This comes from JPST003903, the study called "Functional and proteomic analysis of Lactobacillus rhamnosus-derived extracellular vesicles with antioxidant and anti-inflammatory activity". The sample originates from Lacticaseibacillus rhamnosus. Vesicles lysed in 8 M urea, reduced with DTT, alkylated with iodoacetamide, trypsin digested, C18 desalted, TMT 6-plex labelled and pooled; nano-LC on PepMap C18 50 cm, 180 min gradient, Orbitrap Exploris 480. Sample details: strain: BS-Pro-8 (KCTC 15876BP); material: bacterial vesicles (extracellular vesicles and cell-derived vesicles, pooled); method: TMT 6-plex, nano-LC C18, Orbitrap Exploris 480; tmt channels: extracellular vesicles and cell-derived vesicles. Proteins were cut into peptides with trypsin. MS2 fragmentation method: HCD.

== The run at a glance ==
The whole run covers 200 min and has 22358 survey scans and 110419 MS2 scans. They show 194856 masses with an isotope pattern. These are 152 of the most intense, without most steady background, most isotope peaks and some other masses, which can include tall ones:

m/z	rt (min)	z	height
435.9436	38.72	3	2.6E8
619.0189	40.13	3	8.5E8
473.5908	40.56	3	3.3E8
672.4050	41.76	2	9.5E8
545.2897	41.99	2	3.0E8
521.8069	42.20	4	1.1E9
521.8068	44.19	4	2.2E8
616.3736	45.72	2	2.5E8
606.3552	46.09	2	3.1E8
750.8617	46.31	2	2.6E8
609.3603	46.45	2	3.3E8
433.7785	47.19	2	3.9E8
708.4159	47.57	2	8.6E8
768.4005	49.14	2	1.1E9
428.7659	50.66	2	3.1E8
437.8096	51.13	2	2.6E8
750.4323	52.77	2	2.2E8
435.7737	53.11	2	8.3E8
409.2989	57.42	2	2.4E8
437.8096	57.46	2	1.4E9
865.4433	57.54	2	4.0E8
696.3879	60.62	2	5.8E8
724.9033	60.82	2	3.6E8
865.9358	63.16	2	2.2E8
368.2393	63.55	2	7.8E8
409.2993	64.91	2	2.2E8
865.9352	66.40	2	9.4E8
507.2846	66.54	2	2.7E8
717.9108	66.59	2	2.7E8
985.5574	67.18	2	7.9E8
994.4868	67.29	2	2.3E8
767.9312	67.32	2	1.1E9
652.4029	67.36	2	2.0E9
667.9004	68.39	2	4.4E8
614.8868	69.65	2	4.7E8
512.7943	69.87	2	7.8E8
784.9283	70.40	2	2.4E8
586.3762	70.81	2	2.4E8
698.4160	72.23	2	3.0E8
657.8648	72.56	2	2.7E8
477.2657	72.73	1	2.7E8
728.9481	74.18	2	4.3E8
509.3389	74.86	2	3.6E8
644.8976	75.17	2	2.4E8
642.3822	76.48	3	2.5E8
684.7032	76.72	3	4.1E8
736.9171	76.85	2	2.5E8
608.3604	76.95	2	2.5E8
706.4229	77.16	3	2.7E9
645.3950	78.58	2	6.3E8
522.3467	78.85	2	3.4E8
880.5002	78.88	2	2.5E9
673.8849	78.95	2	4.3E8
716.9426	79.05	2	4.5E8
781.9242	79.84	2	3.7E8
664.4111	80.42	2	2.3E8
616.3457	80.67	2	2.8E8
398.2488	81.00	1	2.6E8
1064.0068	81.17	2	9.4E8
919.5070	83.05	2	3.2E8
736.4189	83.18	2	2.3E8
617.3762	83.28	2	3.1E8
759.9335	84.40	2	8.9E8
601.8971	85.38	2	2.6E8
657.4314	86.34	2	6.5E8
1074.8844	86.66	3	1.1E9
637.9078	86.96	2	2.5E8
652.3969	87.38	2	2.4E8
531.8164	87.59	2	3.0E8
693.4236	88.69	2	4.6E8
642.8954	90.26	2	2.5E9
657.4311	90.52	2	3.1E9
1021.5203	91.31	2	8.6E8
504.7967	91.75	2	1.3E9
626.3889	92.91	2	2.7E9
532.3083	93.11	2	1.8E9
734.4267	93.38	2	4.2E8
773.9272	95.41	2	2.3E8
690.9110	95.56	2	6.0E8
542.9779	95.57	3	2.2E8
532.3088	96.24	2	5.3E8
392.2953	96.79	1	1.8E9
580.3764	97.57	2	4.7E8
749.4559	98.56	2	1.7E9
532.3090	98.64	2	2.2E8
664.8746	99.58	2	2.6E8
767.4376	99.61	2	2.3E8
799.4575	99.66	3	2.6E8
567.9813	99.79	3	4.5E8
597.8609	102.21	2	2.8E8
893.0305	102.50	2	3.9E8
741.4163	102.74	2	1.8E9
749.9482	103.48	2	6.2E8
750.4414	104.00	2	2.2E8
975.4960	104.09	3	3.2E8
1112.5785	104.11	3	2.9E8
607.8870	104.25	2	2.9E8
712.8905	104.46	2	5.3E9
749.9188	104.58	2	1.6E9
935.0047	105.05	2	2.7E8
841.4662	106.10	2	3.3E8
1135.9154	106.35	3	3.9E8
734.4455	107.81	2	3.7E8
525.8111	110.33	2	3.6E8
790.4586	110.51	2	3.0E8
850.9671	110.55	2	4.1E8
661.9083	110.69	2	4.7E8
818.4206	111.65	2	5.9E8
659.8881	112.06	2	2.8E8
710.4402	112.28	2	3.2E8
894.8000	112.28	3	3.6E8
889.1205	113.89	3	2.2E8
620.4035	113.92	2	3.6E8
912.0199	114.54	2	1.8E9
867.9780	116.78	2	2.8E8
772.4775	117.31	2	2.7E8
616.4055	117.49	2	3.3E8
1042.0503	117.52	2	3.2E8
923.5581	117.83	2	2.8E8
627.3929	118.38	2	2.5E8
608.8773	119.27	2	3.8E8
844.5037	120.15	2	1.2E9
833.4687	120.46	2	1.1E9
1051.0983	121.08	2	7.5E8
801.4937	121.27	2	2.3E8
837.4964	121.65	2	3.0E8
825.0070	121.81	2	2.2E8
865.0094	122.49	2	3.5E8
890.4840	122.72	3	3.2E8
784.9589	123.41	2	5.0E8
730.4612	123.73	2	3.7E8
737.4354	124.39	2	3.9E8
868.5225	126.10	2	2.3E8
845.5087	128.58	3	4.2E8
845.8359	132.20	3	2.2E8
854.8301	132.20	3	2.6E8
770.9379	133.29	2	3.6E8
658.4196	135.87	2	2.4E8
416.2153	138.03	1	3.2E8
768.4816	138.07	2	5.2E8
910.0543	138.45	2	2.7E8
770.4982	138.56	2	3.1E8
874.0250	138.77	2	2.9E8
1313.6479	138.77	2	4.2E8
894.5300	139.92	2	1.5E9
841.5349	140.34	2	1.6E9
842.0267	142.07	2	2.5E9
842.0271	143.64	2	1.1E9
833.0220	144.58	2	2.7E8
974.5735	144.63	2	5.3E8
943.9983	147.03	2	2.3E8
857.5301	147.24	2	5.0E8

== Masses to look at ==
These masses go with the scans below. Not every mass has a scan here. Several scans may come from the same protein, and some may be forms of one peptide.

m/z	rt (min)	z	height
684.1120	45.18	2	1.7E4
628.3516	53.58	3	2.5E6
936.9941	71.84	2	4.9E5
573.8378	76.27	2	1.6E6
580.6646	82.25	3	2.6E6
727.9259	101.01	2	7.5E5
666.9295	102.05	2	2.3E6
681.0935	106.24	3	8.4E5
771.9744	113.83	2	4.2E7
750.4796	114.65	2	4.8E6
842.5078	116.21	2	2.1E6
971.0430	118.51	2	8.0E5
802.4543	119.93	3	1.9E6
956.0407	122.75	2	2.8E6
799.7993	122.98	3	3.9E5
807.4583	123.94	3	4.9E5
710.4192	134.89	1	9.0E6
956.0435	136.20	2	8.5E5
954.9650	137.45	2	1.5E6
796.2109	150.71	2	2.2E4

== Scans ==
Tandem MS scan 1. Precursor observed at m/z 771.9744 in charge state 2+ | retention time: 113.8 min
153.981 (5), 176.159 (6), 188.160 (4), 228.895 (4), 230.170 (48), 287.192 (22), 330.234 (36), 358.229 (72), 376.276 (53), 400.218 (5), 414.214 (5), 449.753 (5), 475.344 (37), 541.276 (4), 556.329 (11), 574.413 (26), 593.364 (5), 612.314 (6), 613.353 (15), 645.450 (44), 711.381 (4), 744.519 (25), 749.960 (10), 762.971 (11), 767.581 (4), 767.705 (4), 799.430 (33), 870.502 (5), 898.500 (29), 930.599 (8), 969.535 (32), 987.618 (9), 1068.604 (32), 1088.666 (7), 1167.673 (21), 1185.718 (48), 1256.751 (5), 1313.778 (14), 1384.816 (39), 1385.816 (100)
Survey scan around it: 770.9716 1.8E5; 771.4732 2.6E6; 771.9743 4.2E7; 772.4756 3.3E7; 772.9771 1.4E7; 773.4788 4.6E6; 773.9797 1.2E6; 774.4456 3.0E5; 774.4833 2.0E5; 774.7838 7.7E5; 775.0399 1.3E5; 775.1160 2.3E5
Fragment ions: 376.276 (y1) | 475.344 (y2) | 574.413 (y3) | 645.450 (y4) | 744.519 (y5) | 930.599 (y6) | 987.618 (y7) | 1088.666 (y8) | 1185.718 (y9) | 593.364 (y9 2+) | 1256.751 (y10) | 287.192 (b1) | 358.229 (b2) | 556.329 (b4) | 613.353 (b5) | 799.430 (b6) | 898.500 (b7) | 969.535 (b8) | 1068.604 (b9) | 1167.673 (b10) | 330.234 (a2) | 870.502 (a7) | 762.971 (precursor-H2O 2+) | 414.214 (int. GWVA) | 541.276 (int. PTGWV) | 612.314 (int. PTGWVA) | 230.170 (whole tag)
Peptide: (+229.16)-GAPTGWVAVVK(+229.16) (confidence 99%)
From: Large ribosomal subunit protein uL16 (rplP, A0A0D6U8P4)

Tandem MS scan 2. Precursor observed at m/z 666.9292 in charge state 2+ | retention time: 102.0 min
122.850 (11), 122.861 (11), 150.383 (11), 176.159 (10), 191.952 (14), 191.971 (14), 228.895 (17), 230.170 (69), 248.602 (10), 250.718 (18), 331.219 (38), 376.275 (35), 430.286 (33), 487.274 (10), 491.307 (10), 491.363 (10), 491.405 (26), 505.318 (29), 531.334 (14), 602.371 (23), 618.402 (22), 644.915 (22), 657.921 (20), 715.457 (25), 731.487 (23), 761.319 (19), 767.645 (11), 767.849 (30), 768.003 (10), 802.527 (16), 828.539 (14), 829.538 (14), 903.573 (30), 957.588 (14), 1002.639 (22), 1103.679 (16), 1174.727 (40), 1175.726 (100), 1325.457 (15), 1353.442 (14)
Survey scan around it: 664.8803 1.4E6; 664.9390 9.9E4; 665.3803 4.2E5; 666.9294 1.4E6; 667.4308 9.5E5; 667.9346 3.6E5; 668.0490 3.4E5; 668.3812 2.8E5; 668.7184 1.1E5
Fragment ions: 376.275 (y1) | 505.318 (y2) | 618.402 (y3) | 731.487 (y4) | 802.527 (y5) | 903.573 (y6) | 1002.639 (y7) | 331.219 (b1) | 430.286 (b2) | 531.334 (b3) | 602.371 (b4) | 715.457 (b5) | 828.539 (b6) | 957.588 (b7) | 657.921 (precursor-H2O 2+) | 230.170 (whole tag) | 829.538 (b6 isotope)
Peptide: (+229.16)-TVTALIEK(+229.16) (confidence 99%)
From: NAD(P)-binding domain-containing protein (E6L36_13755, A0A508YQW4)

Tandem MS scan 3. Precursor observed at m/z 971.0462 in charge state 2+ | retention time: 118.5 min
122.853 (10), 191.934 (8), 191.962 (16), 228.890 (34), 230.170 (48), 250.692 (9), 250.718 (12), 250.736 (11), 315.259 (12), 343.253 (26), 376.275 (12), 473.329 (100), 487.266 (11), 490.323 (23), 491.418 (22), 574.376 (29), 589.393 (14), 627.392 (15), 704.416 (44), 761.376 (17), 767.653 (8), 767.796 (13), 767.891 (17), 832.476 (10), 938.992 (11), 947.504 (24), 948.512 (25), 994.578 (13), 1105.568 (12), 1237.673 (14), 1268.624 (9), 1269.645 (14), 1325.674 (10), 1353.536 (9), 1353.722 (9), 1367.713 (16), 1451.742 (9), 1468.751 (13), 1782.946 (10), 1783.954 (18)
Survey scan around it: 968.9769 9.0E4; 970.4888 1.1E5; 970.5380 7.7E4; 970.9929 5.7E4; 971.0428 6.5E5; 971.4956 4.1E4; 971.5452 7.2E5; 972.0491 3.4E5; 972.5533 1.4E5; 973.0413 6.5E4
Fragment ions: 376.275 (y1) | 473.329 (y2) | 574.376 (y3) | 994.578 (y7) | 1237.673 (y9) | 1451.742 (y11) | 343.253 (b1) | 490.323 (b2) | 589.393 (b3) | 704.416 (b4) | 832.476 (b5) | 947.504 (b6) | 1105.568 (b8) | 1268.624 (b9) | 1367.713 (b10) | 1468.751 (b11) | 315.259 (a1) | 230.170 (whole tag) | 948.512 (b6 isotope)
Peptide: (+229.16)-LFVDQDTGYVTPK(+229.16) (confidence 99%)
From: NUDIX domain-containing protein (E6L36_00910, A0A508YJB5)

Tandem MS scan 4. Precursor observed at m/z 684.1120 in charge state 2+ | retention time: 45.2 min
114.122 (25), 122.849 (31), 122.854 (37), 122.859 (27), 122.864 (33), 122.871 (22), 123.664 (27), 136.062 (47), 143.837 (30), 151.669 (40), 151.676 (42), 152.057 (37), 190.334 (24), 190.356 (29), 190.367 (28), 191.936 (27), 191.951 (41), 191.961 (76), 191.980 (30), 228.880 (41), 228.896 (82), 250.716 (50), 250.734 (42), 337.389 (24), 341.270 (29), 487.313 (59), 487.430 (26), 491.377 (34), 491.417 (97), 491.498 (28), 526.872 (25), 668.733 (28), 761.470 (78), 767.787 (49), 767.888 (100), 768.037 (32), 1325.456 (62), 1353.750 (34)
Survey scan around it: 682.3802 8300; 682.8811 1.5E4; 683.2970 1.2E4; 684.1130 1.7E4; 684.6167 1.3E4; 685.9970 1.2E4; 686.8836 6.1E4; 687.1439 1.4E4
Fragment ions: none
Peptide: unidentified

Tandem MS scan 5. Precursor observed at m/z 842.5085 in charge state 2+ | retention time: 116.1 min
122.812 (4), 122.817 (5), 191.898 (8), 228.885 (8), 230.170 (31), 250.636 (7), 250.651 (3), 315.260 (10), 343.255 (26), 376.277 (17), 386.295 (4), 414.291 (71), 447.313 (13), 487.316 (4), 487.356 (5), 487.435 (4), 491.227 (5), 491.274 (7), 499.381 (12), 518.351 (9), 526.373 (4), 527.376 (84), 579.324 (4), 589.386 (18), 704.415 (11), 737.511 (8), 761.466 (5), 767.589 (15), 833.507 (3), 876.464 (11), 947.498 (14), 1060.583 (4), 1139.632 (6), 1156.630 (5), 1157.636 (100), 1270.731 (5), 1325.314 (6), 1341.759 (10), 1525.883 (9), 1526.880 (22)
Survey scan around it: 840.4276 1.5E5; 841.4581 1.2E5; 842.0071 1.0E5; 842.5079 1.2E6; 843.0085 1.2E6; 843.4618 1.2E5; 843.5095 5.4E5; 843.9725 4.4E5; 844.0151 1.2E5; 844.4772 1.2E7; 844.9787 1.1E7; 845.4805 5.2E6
Fragment ions: 376.277 (y1) | 447.313 (y2) | 518.351 (y3) | 589.386 (y4) | 704.415 (y5) | 876.464 (y7) | 947.498 (y8) | 1060.583 (y9) | 1157.636 (y10) | 579.324 (y10 2+) | 1270.731 (y11) | 1341.759 (y12) | 343.255 (b1) | 414.291 (b2) | 527.376 (b3) | 737.511 (b5) | 1139.632 (y10-H2O) | 315.260 (a1) | 386.295 (a2) | 499.381 (a3) | 833.507 (precursor-H2O 2+) | 230.170 (whole tag)
Peptide: (+229.16)-IAIPIAGDDAAAK(+229.16) (confidence 99%)
From: NAD(P)-binding domain-containing protein (E6L36_13755, A0A508YQW4)

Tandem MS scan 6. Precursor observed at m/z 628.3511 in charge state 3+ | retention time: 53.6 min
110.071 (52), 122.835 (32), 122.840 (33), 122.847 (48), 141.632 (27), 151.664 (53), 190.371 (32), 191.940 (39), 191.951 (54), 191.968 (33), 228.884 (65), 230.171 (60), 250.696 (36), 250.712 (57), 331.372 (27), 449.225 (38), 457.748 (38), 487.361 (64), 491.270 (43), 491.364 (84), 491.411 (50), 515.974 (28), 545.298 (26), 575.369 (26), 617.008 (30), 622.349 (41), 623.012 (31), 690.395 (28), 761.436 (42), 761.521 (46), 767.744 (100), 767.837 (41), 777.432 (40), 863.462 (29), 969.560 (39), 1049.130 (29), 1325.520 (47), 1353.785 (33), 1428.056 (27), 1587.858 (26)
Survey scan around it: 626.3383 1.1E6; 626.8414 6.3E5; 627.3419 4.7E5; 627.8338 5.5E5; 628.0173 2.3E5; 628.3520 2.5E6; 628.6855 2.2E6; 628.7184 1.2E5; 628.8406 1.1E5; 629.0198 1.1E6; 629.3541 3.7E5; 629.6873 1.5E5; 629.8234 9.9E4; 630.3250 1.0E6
Fragment ions: 575.369 (y3) | 690.395 (y4) | 777.432 (y5) | 457.748 (y6 2+) | 969.560 (b7) | 545.298 (b8-NH3 2+) | 622.349 (precursor-H2O 3+) | 110.071 (imm H) | 230.171 (whole tag)
Peptide: (+229.16)-LLAAQQDHSDQK(+229.16)A (confidence 55%)
From: Cell division protein FtsZ (BWR10_03615, A0A0E3CMZ6), if the peptide is right

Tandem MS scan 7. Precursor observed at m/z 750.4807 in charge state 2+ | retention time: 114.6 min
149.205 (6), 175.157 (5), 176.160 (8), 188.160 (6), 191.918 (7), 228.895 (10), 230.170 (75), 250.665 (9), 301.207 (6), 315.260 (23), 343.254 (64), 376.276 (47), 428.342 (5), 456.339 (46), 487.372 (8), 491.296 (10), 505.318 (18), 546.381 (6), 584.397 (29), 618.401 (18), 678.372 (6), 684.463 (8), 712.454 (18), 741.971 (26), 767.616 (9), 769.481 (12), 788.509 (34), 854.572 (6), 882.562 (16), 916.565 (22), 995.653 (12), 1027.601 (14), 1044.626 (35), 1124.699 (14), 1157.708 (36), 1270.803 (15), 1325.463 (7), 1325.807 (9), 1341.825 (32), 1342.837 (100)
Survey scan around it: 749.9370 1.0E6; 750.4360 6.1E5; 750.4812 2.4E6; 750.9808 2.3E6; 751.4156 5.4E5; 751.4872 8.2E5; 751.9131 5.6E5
Fragment ions: 376.276 (y1) | 505.318 (y2) | 618.401 (y3) | 788.509 (y5) | 916.565 (y6) | 1044.626 (y7) | 1157.708 (y8) | 343.254 (b1) | 456.339 (b2) | 584.397 (b3) | 712.454 (b4) | 769.481 (b5) | 882.562 (b6) | 995.653 (b7) | 1027.601 (y7-NH3) | 315.260 (a1) | 428.342 (a2) | 684.463 (a4) | 854.572 (a6) | 741.971 (precursor-NH3 2+) | 230.170 (whole tag)
Peptide: (+229.16)-LIQQGLLEK(+229.16) (confidence 99%)
From: MarR family transcriptional regulator (CYJ91_08170, A0AAP8J128)

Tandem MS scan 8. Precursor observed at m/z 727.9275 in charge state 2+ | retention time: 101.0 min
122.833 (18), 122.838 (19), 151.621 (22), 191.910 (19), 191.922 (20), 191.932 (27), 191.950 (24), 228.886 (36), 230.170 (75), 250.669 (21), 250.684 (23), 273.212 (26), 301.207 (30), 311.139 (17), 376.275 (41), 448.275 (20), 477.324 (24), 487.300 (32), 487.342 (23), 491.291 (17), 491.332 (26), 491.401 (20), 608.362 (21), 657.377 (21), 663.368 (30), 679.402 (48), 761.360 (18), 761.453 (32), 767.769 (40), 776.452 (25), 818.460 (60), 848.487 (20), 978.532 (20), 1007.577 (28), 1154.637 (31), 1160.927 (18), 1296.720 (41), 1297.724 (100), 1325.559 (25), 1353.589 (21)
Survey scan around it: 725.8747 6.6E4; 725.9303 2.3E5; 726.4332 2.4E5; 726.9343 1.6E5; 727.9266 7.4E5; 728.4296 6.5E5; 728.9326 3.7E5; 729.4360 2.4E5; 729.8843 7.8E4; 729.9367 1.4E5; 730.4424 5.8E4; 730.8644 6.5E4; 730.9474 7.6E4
Fragment ions: 376.275 (y1) | 477.324 (y2) | 608.362 (y3) | 679.402 (y4) | 1007.577 (y7) | 1154.637 (y8) | 301.207 (b1) | 448.275 (b2) | 663.368 (b4) | 776.452 (b5) | 978.532 (b7) | 273.212 (a1) | 230.170 (whole tag)
Peptide: (+229.16)-AFNTIAMTK(+229.16) (confidence 99%)
From: NAD(P)-binding domain-containing protein (E6L36_13755, A0A508YQW4)

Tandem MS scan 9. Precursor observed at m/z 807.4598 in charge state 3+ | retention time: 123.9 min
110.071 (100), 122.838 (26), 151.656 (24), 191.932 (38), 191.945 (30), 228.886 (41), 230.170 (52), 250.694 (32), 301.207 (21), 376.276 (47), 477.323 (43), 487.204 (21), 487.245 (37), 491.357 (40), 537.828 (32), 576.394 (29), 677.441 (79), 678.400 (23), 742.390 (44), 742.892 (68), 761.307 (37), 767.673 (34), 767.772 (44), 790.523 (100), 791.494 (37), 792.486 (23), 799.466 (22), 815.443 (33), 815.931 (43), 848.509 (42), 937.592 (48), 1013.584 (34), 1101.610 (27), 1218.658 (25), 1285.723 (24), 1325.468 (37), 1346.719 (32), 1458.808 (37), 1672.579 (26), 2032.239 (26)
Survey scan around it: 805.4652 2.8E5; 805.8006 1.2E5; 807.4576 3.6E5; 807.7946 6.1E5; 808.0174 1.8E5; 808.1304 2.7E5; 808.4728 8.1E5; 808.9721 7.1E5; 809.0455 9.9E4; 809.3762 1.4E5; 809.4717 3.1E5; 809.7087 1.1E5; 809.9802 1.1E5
Fragment ions: 376.276 (y1) | 477.323 (y2) | 576.394 (y3) | 677.441 (y4) | 790.523 (y5) | 937.592 (y6) | 537.828 (y7 2+) | 815.443 (y13 2+) | 301.207 (b1) | 678.400 (b4) | 791.494 (b5) | 848.509 (b6) | 1218.658 (b10) | 1346.719 (b11) | 742.390 (b12 2+) | 815.931 (b13 2+) | 110.071 (imm H) | 230.170 (whole tag) | 742.892 (b12 2+ isotope)
Peptide: (+229.16)-AYTIIGPGSEQHFLTVTK(+229.16) (confidence 99%)
From: Cell division protein FtsZ (BWR10_03615, A0A0E3CMZ6)

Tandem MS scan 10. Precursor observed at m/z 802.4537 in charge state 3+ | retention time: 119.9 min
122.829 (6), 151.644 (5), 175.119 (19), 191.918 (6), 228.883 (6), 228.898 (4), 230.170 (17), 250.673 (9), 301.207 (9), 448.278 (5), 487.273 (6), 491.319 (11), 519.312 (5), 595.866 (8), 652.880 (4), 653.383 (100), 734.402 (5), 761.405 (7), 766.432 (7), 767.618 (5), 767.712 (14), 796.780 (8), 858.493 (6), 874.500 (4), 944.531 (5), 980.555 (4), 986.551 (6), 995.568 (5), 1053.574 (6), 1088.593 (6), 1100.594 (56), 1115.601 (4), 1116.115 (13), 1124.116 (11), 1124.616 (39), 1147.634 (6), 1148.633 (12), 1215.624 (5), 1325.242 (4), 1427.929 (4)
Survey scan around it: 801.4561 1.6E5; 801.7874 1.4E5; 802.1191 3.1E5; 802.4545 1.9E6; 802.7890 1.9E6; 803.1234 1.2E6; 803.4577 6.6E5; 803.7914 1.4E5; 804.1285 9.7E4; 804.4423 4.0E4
Fragment ions: 175.119 (y1) | 874.500 (y8) | 1100.594 (y10) | 1215.624 (y11) | 301.207 (b1) | 448.278 (b2) | 519.312 (b3) | 734.402 (b5) | 595.866 (b7 2+) | 653.383 (b8 2+) | 766.432 (b10 2+) | 858.493 (b12 2+) | 944.531 (b14 2+) | 1116.115 (b17 2+) | 986.551 (b15-NH3 2+) | 491.319 (a3) | 796.780 (precursor-NH3 3+) | 230.170 (whole tag)
Peptide: (+229.16)-AFATNVK(+229.16)DPEALTATLER (confidence 99%)
From: MarR family transcriptional regulator (CYJ91_08170, A0AAP8J128)

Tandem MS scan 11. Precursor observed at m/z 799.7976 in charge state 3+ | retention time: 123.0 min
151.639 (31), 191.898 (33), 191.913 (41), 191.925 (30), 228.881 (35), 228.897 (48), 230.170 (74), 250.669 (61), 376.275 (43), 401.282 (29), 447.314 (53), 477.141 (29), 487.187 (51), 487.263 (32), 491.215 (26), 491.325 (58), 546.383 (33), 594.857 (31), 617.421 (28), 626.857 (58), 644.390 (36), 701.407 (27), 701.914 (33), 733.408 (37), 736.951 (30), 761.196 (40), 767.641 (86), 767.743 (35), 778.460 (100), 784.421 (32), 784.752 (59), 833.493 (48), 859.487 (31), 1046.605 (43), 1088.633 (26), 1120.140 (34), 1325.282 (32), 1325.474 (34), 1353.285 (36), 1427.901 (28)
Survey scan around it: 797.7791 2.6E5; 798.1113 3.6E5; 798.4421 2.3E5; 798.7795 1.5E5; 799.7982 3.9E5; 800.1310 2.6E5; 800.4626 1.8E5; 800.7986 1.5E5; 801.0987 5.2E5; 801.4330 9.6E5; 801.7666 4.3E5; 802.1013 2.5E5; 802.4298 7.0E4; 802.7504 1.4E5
Fragment ions: 376.275 (y1) | 447.314 (y2) | 546.383 (y3) | 617.421 (y4) | 833.493 (y6) | 1046.605 (y9) | 626.857 (b6 2+) | 733.408 (b9 2+) | 778.460 (precursor-CH4SO 3+) | 230.170 (whole tag)
Peptide: (+229.16)-EK(+229.16)IM(+15.99)FEVGGVSEAVAK(+229.16) (confidence 99%)
From: Large ribosomal subunit protein uL16 (rplP, A0A0D6U8P4)

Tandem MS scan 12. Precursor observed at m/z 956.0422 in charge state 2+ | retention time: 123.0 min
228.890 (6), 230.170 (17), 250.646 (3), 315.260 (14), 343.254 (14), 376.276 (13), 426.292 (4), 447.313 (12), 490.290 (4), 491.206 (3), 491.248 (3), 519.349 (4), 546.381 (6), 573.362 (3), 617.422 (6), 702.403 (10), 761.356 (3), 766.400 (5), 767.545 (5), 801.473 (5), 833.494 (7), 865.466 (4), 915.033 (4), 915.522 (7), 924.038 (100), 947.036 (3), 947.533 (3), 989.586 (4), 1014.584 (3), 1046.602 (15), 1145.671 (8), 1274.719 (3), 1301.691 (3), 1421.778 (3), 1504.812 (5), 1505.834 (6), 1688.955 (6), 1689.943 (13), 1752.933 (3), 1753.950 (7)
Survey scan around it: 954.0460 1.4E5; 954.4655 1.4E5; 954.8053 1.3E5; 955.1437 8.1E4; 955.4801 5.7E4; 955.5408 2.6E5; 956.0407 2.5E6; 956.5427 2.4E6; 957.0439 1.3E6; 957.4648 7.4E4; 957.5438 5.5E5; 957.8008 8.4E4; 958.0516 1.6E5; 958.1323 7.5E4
Against scan 11, the neutral mass is about 486.30 Da lighter. Shared peaks include that scan's y1, y2, y3, y4, y6 and y9.
Fragment ions: 376.276 (y1) | 447.313 (y2) | 546.381 (y3) | 617.422 (y4) | 833.494 (y6) | 989.586 (y8) | 1046.602 (y9) | 1145.671 (y10) | 1274.719 (y11) | 1421.778 (y12) | 343.254 (b1) | 490.290 (b2) | 766.400 (b4) | 865.466 (b5) | 1504.812 (y13-CH4SO) | 426.292 (b2-CH4SO) | 573.362 (b3-CH4SO) | 702.403 (b4-CH4SO) | 801.473 (b5-CH4SO) | 1014.584 (b8-CH4SO) | 1301.691 (b11-CH4SO) | 315.260 (a1) | 924.038 (precursor-CH4SO 2+) | 947.036 (precursor-H2O 2+) | 230.170 (whole tag) | 947.533 (precursor-H2O 2+ isotope)
Peptide: (+229.16)-IM(+15.99)FEVGGVSEAVAK(+229.16) (confidence 99%)
From: Large ribosomal subunit protein uL16 (rplP, A0A0D6U8P4)

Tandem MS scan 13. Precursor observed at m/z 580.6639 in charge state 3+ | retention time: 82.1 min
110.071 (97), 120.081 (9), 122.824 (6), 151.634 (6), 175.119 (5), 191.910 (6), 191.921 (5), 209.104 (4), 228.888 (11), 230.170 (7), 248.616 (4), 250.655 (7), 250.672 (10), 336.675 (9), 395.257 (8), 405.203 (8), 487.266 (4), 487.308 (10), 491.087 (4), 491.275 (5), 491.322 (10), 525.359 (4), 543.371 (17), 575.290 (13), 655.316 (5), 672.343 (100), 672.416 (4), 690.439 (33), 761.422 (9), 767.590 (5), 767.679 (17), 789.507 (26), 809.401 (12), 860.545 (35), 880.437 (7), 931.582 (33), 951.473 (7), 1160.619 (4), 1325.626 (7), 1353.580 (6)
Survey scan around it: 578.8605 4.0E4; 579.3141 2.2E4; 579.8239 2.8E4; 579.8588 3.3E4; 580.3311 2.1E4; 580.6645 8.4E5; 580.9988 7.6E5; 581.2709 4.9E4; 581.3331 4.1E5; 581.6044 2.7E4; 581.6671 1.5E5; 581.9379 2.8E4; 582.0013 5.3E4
Fragment ions: 175.119 (y1) | 575.290 (y5) | 672.343 (y6) | 336.675 (y6 2+) | 809.401 (y7) | 405.203 (y7 2+) | 880.437 (y8) | 951.473 (y9) | 543.371 (b3) | 690.439 (b4) | 789.507 (b5) | 860.545 (b6) | 931.582 (b7) | 655.316 (y6-NH3) | 525.359 (b3-H2O) | 209.104 (int. AH) | 110.071 (imm H) | 120.081 (imm F) | 230.170 (whole tag)
Peptide: (+229.16)-VLTFVAAHPGTNQR (confidence 99%)
From: MarR family transcriptional regulator (CYJ91_08170, A0AAP8J128)

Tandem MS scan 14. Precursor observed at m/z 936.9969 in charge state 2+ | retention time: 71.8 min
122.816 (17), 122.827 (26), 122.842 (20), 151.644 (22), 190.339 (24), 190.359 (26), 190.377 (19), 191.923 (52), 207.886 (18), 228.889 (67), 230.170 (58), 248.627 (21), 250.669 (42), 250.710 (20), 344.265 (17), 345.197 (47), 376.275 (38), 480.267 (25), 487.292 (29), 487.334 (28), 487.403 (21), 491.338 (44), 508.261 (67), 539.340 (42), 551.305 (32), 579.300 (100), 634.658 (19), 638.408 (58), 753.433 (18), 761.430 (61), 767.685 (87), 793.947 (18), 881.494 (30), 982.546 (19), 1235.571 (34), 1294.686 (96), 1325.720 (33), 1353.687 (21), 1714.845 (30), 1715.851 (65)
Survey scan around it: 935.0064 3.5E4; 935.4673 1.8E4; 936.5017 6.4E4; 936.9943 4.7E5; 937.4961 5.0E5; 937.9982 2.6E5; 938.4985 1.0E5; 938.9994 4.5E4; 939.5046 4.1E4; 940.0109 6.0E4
Fragment ions: 376.275 (y1) | 539.340 (y2) | 638.408 (y3) | 753.433 (y4) | 881.494 (y5) | 982.546 (y6) | 1294.686 (y9) | 345.197 (b1) | 508.261 (b2) | 579.300 (b3) | 1235.571 (b9) | 480.267 (a2) | 551.305 (a3) | 230.170 (whole tag)
Peptide: (+229.16)-DYAPQSTQDVYK(+229.16) (confidence 99%)
From: NUDIX domain-containing protein (E6L36_00910, A0A508YJB5)

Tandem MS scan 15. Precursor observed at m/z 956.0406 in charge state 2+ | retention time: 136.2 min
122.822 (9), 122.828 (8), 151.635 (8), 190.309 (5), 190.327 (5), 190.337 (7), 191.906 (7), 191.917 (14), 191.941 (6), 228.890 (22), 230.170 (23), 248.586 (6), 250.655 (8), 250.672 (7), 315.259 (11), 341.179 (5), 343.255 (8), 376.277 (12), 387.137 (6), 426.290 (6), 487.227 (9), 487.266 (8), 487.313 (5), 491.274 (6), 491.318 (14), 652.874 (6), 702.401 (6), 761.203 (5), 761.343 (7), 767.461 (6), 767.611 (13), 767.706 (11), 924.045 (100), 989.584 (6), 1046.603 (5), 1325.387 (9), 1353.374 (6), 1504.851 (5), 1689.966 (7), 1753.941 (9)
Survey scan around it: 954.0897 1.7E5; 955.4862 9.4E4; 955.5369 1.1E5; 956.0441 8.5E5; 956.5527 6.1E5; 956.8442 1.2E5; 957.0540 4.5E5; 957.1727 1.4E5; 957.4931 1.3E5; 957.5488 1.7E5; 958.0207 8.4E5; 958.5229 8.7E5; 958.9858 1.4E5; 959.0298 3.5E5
Same precursor as scan 12, but 13 min later. Shared peaks include that scan's b1, y1, y8 and y9.
Fragment ions: 376.277 (y1) | 989.584 (y8) | 1046.603 (y9) | 343.255 (b1) | 702.401 (y12-H2O 2+) | 426.290 (b2-CH4SO) | 315.259 (a1) | 230.170 (whole tag)
Peptide: (+229.16)-IM(+15.99)FEVGGVSEAVAK(+229.16) (confidence 90%)
From: Large ribosomal subunit protein uL16 (rplP, A0A0D6U8P4)

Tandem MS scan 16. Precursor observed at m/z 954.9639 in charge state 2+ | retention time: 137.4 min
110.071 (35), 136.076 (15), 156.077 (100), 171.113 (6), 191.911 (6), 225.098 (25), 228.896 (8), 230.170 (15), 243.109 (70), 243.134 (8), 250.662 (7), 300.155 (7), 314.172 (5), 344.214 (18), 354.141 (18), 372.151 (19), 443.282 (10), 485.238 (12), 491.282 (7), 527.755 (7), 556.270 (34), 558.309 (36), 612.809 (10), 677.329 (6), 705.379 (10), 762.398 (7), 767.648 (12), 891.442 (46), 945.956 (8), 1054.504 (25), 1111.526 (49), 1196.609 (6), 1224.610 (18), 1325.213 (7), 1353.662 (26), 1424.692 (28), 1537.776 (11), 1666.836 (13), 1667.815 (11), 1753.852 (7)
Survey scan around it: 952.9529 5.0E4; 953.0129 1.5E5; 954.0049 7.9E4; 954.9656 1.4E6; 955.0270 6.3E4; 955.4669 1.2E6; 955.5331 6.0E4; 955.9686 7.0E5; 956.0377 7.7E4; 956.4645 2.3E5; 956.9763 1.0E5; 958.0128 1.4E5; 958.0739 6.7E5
Fragment ions: 156.077 (y1) | 243.109 (y2) | 372.151 (y3) | 485.238 (y4) | 556.270 (y5) | 344.214 (b1) | 443.282 (b2) | 558.309 (b3) | 705.379 (b4) | 762.398 (b5) | 891.442 (b6) | 1054.504 (b7) | 1111.526 (b8) | 1224.610 (b9) | 1353.662 (b10) | 1424.692 (b11) | 1537.776 (b12) | 1753.852 (b14) | 225.098 (y2-H2O) | 354.141 (y3-H2O) | 1196.609 (a9) | 945.956 (precursor-H2O 2+) | 171.113 (int. GL) | 243.134 (int. LE) | 300.155 (int. GLE) | 314.172 (int. LEA) | 110.071 (imm H) | 136.076 (imm Y) | 230.170 (whole tag)
Peptide: (+229.16)-NVDFGEYGLEALESH (confidence 99%)
From: Large ribosomal subunit protein uL16 (rplP, A0A0D6U8P4)

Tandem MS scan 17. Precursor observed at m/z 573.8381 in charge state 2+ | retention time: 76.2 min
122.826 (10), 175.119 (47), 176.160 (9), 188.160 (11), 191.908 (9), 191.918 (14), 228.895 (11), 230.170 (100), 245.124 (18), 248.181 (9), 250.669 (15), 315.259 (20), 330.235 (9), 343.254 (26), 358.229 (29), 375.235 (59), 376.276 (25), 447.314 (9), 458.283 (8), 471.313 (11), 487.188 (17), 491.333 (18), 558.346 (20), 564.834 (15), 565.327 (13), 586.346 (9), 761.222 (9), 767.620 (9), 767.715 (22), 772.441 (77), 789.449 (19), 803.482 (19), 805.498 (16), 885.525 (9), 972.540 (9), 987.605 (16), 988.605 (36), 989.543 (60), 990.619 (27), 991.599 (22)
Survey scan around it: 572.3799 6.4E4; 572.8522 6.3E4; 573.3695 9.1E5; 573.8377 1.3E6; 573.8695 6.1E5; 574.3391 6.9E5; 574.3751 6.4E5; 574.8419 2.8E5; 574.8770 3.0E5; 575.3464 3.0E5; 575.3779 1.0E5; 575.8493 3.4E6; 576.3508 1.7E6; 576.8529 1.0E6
Fragment ions: 175.119 (y1) | 375.235 (y3) | 789.449 (y7) | 358.229 (b1) | 471.313 (b2) | 558.346 (b3) | 772.441 (b5) | 885.525 (b6) | 245.124 (y2-NH3) | 330.235 (a1) | 564.834 (precursor-H2O 2+) | 565.327 (precursor-NH3 2+) | 230.170 (whole tag)
Peptide: (+229.16)-QISVDLSR (confidence 99%)
From: MarR family transcriptional regulator (CYJ91_08170, A0AAP8J128)

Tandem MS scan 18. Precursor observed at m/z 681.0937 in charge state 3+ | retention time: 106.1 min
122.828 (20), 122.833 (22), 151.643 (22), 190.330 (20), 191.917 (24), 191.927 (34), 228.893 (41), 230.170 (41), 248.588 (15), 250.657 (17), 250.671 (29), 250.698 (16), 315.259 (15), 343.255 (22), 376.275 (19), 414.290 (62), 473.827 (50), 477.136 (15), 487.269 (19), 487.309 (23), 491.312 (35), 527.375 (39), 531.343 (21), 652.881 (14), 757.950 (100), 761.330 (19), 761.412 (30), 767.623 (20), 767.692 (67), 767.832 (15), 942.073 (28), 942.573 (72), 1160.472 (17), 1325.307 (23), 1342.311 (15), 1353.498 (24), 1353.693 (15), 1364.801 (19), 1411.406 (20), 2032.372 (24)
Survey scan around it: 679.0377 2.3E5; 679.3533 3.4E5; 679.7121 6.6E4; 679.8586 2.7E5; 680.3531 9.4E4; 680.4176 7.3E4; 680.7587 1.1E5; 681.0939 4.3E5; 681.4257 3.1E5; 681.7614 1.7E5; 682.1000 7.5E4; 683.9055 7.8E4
Compared with scan 5, this peptide measures about 357.26 Da heavier. Recurring here: that scan's b1, b2, b3 and y1. Moved by the same mass, divided by the ion's charge: scan 5's y10 2+ to 757.950 (y11 2+ here).
Fragment ions: 376.275 (y1) | 473.827 (y5 2+) | 531.343 (y6 2+) | 652.881 (y9 2+) | 757.950 (y11 2+) | 343.255 (b1) | 414.290 (b2) | 527.375 (b3) | 315.259 (a1) | 230.170 (whole tag)
Peptide: (+229.16)-IAIPIAGDDAAAK(+229.16)K(+229.16) (confidence 95%)
From: NAD(P)-binding domain-containing protein (E6L36_13755, A0A508YQW4)

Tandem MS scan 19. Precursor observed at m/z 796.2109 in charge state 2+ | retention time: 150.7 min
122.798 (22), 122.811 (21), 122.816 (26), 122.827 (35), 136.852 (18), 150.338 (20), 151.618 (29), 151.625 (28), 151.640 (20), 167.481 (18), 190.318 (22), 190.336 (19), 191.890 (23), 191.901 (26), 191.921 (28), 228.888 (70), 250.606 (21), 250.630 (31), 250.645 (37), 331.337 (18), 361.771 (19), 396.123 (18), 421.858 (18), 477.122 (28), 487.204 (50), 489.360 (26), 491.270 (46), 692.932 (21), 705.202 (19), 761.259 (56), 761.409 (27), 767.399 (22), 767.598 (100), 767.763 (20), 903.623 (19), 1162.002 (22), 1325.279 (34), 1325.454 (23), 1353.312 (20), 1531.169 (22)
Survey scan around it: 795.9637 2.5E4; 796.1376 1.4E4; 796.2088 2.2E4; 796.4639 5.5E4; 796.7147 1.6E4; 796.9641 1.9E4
Fragment ions: none
Peptide: unknown

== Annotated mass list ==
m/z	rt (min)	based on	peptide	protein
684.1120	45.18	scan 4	not assigned	-
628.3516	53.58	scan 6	(+229.16)-LLAAQQDHSDQK(+229.16)A (uncertain)	Cell division protein FtsZ (A0A0E3CMZ6), if the peptide is right
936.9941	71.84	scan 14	(+229.16)-DYAPQSTQDVYK(+229.16)	NUDIX domain-containing protein (A0A508YJB5)
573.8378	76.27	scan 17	(+229.16)-QISVDLSR	MarR family transcriptional regulator (A0AAP8J128)
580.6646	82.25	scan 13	(+229.16)-VLTFVAAHPGTNQR	MarR family transcriptional regulator (A0AAP8J128)
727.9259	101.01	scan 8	(+229.16)-AFNTIAMTK(+229.16)	NAD(P)-binding domain-containing protein (A0A508YQW4)
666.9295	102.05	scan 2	(+229.16)-TVTALIEK(+229.16)	NAD(P)-binding domain-containing protein (A0A508YQW4)
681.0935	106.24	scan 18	(+229.16)-IAIPIAGDDAAAK(+229.16)K(+229.16)	NAD(P)-binding domain-containing protein (A0A508YQW4)
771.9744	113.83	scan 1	(+229.16)-GAPTGWVAVVK(+229.16)	rplP
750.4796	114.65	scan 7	(+229.16)-LIQQGLLEK(+229.16)	MarR family transcriptional regulator (A0AAP8J128)
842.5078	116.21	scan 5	(+229.16)-IAIPIAGDDAAAK(+229.16)	NAD(P)-binding domain-containing protein (A0A508YQW4)
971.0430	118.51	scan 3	(+229.16)-LFVDQDTGYVTPK(+229.16)	NUDIX domain-containing protein (A0A508YJB5)
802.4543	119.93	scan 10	(+229.16)-AFATNVK(+229.16)DPEALTATLER	MarR family transcriptional regulator (A0AAP8J128)
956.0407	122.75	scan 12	(+229.16)-IM(+15.99)FEVGGVSEAVAK(+229.16)	rplP
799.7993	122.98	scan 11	(+229.16)-EK(+229.16)IM(+15.99)FEVGGVSEAVAK(+229.16)	rplP
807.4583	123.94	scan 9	(+229.16)-AYTIIGPGSEQHFLTVTK(+229.16)	Cell division protein FtsZ (A0A0E3CMZ6)
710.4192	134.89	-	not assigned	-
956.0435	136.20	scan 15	(+229.16)-IM(+15.99)FEVGGVSEAVAK(+229.16)	rplP
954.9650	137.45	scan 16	(+229.16)-NVDFGEYGLEALESH	rplP
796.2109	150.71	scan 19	not assigned	-

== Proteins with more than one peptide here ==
- Scans 1, 11, 12, 15 and 16: 4 peptides of Large ribosomal subunit protein uL16 (rplP, A0A0D6U8P4). These scans cover residues 26-40, 88-98 and 100-115 of its 144 residues.
- Scans 2, 5, 8 and 18: 4 peptides of NAD(P)-binding domain-containing protein (E6L36_13755, A0A508YQW4). These scans cover residues 124-132 and 146-167 of its 206 residues.
- Scans 3 and 14: 2 peptides of NUDIX domain-containing protein (E6L36_00910, A0A508YJB5). These scans cover residues 57-69 and 137-148 of its 209 residues.
- Scans 7, 10, 13 and 17: 4 peptides of MarR family transcriptional regulator (CYJ91_08170, A0AAP8J128). These scans cover residues 38-59, 71-79 and 114-131 of its 137 residues.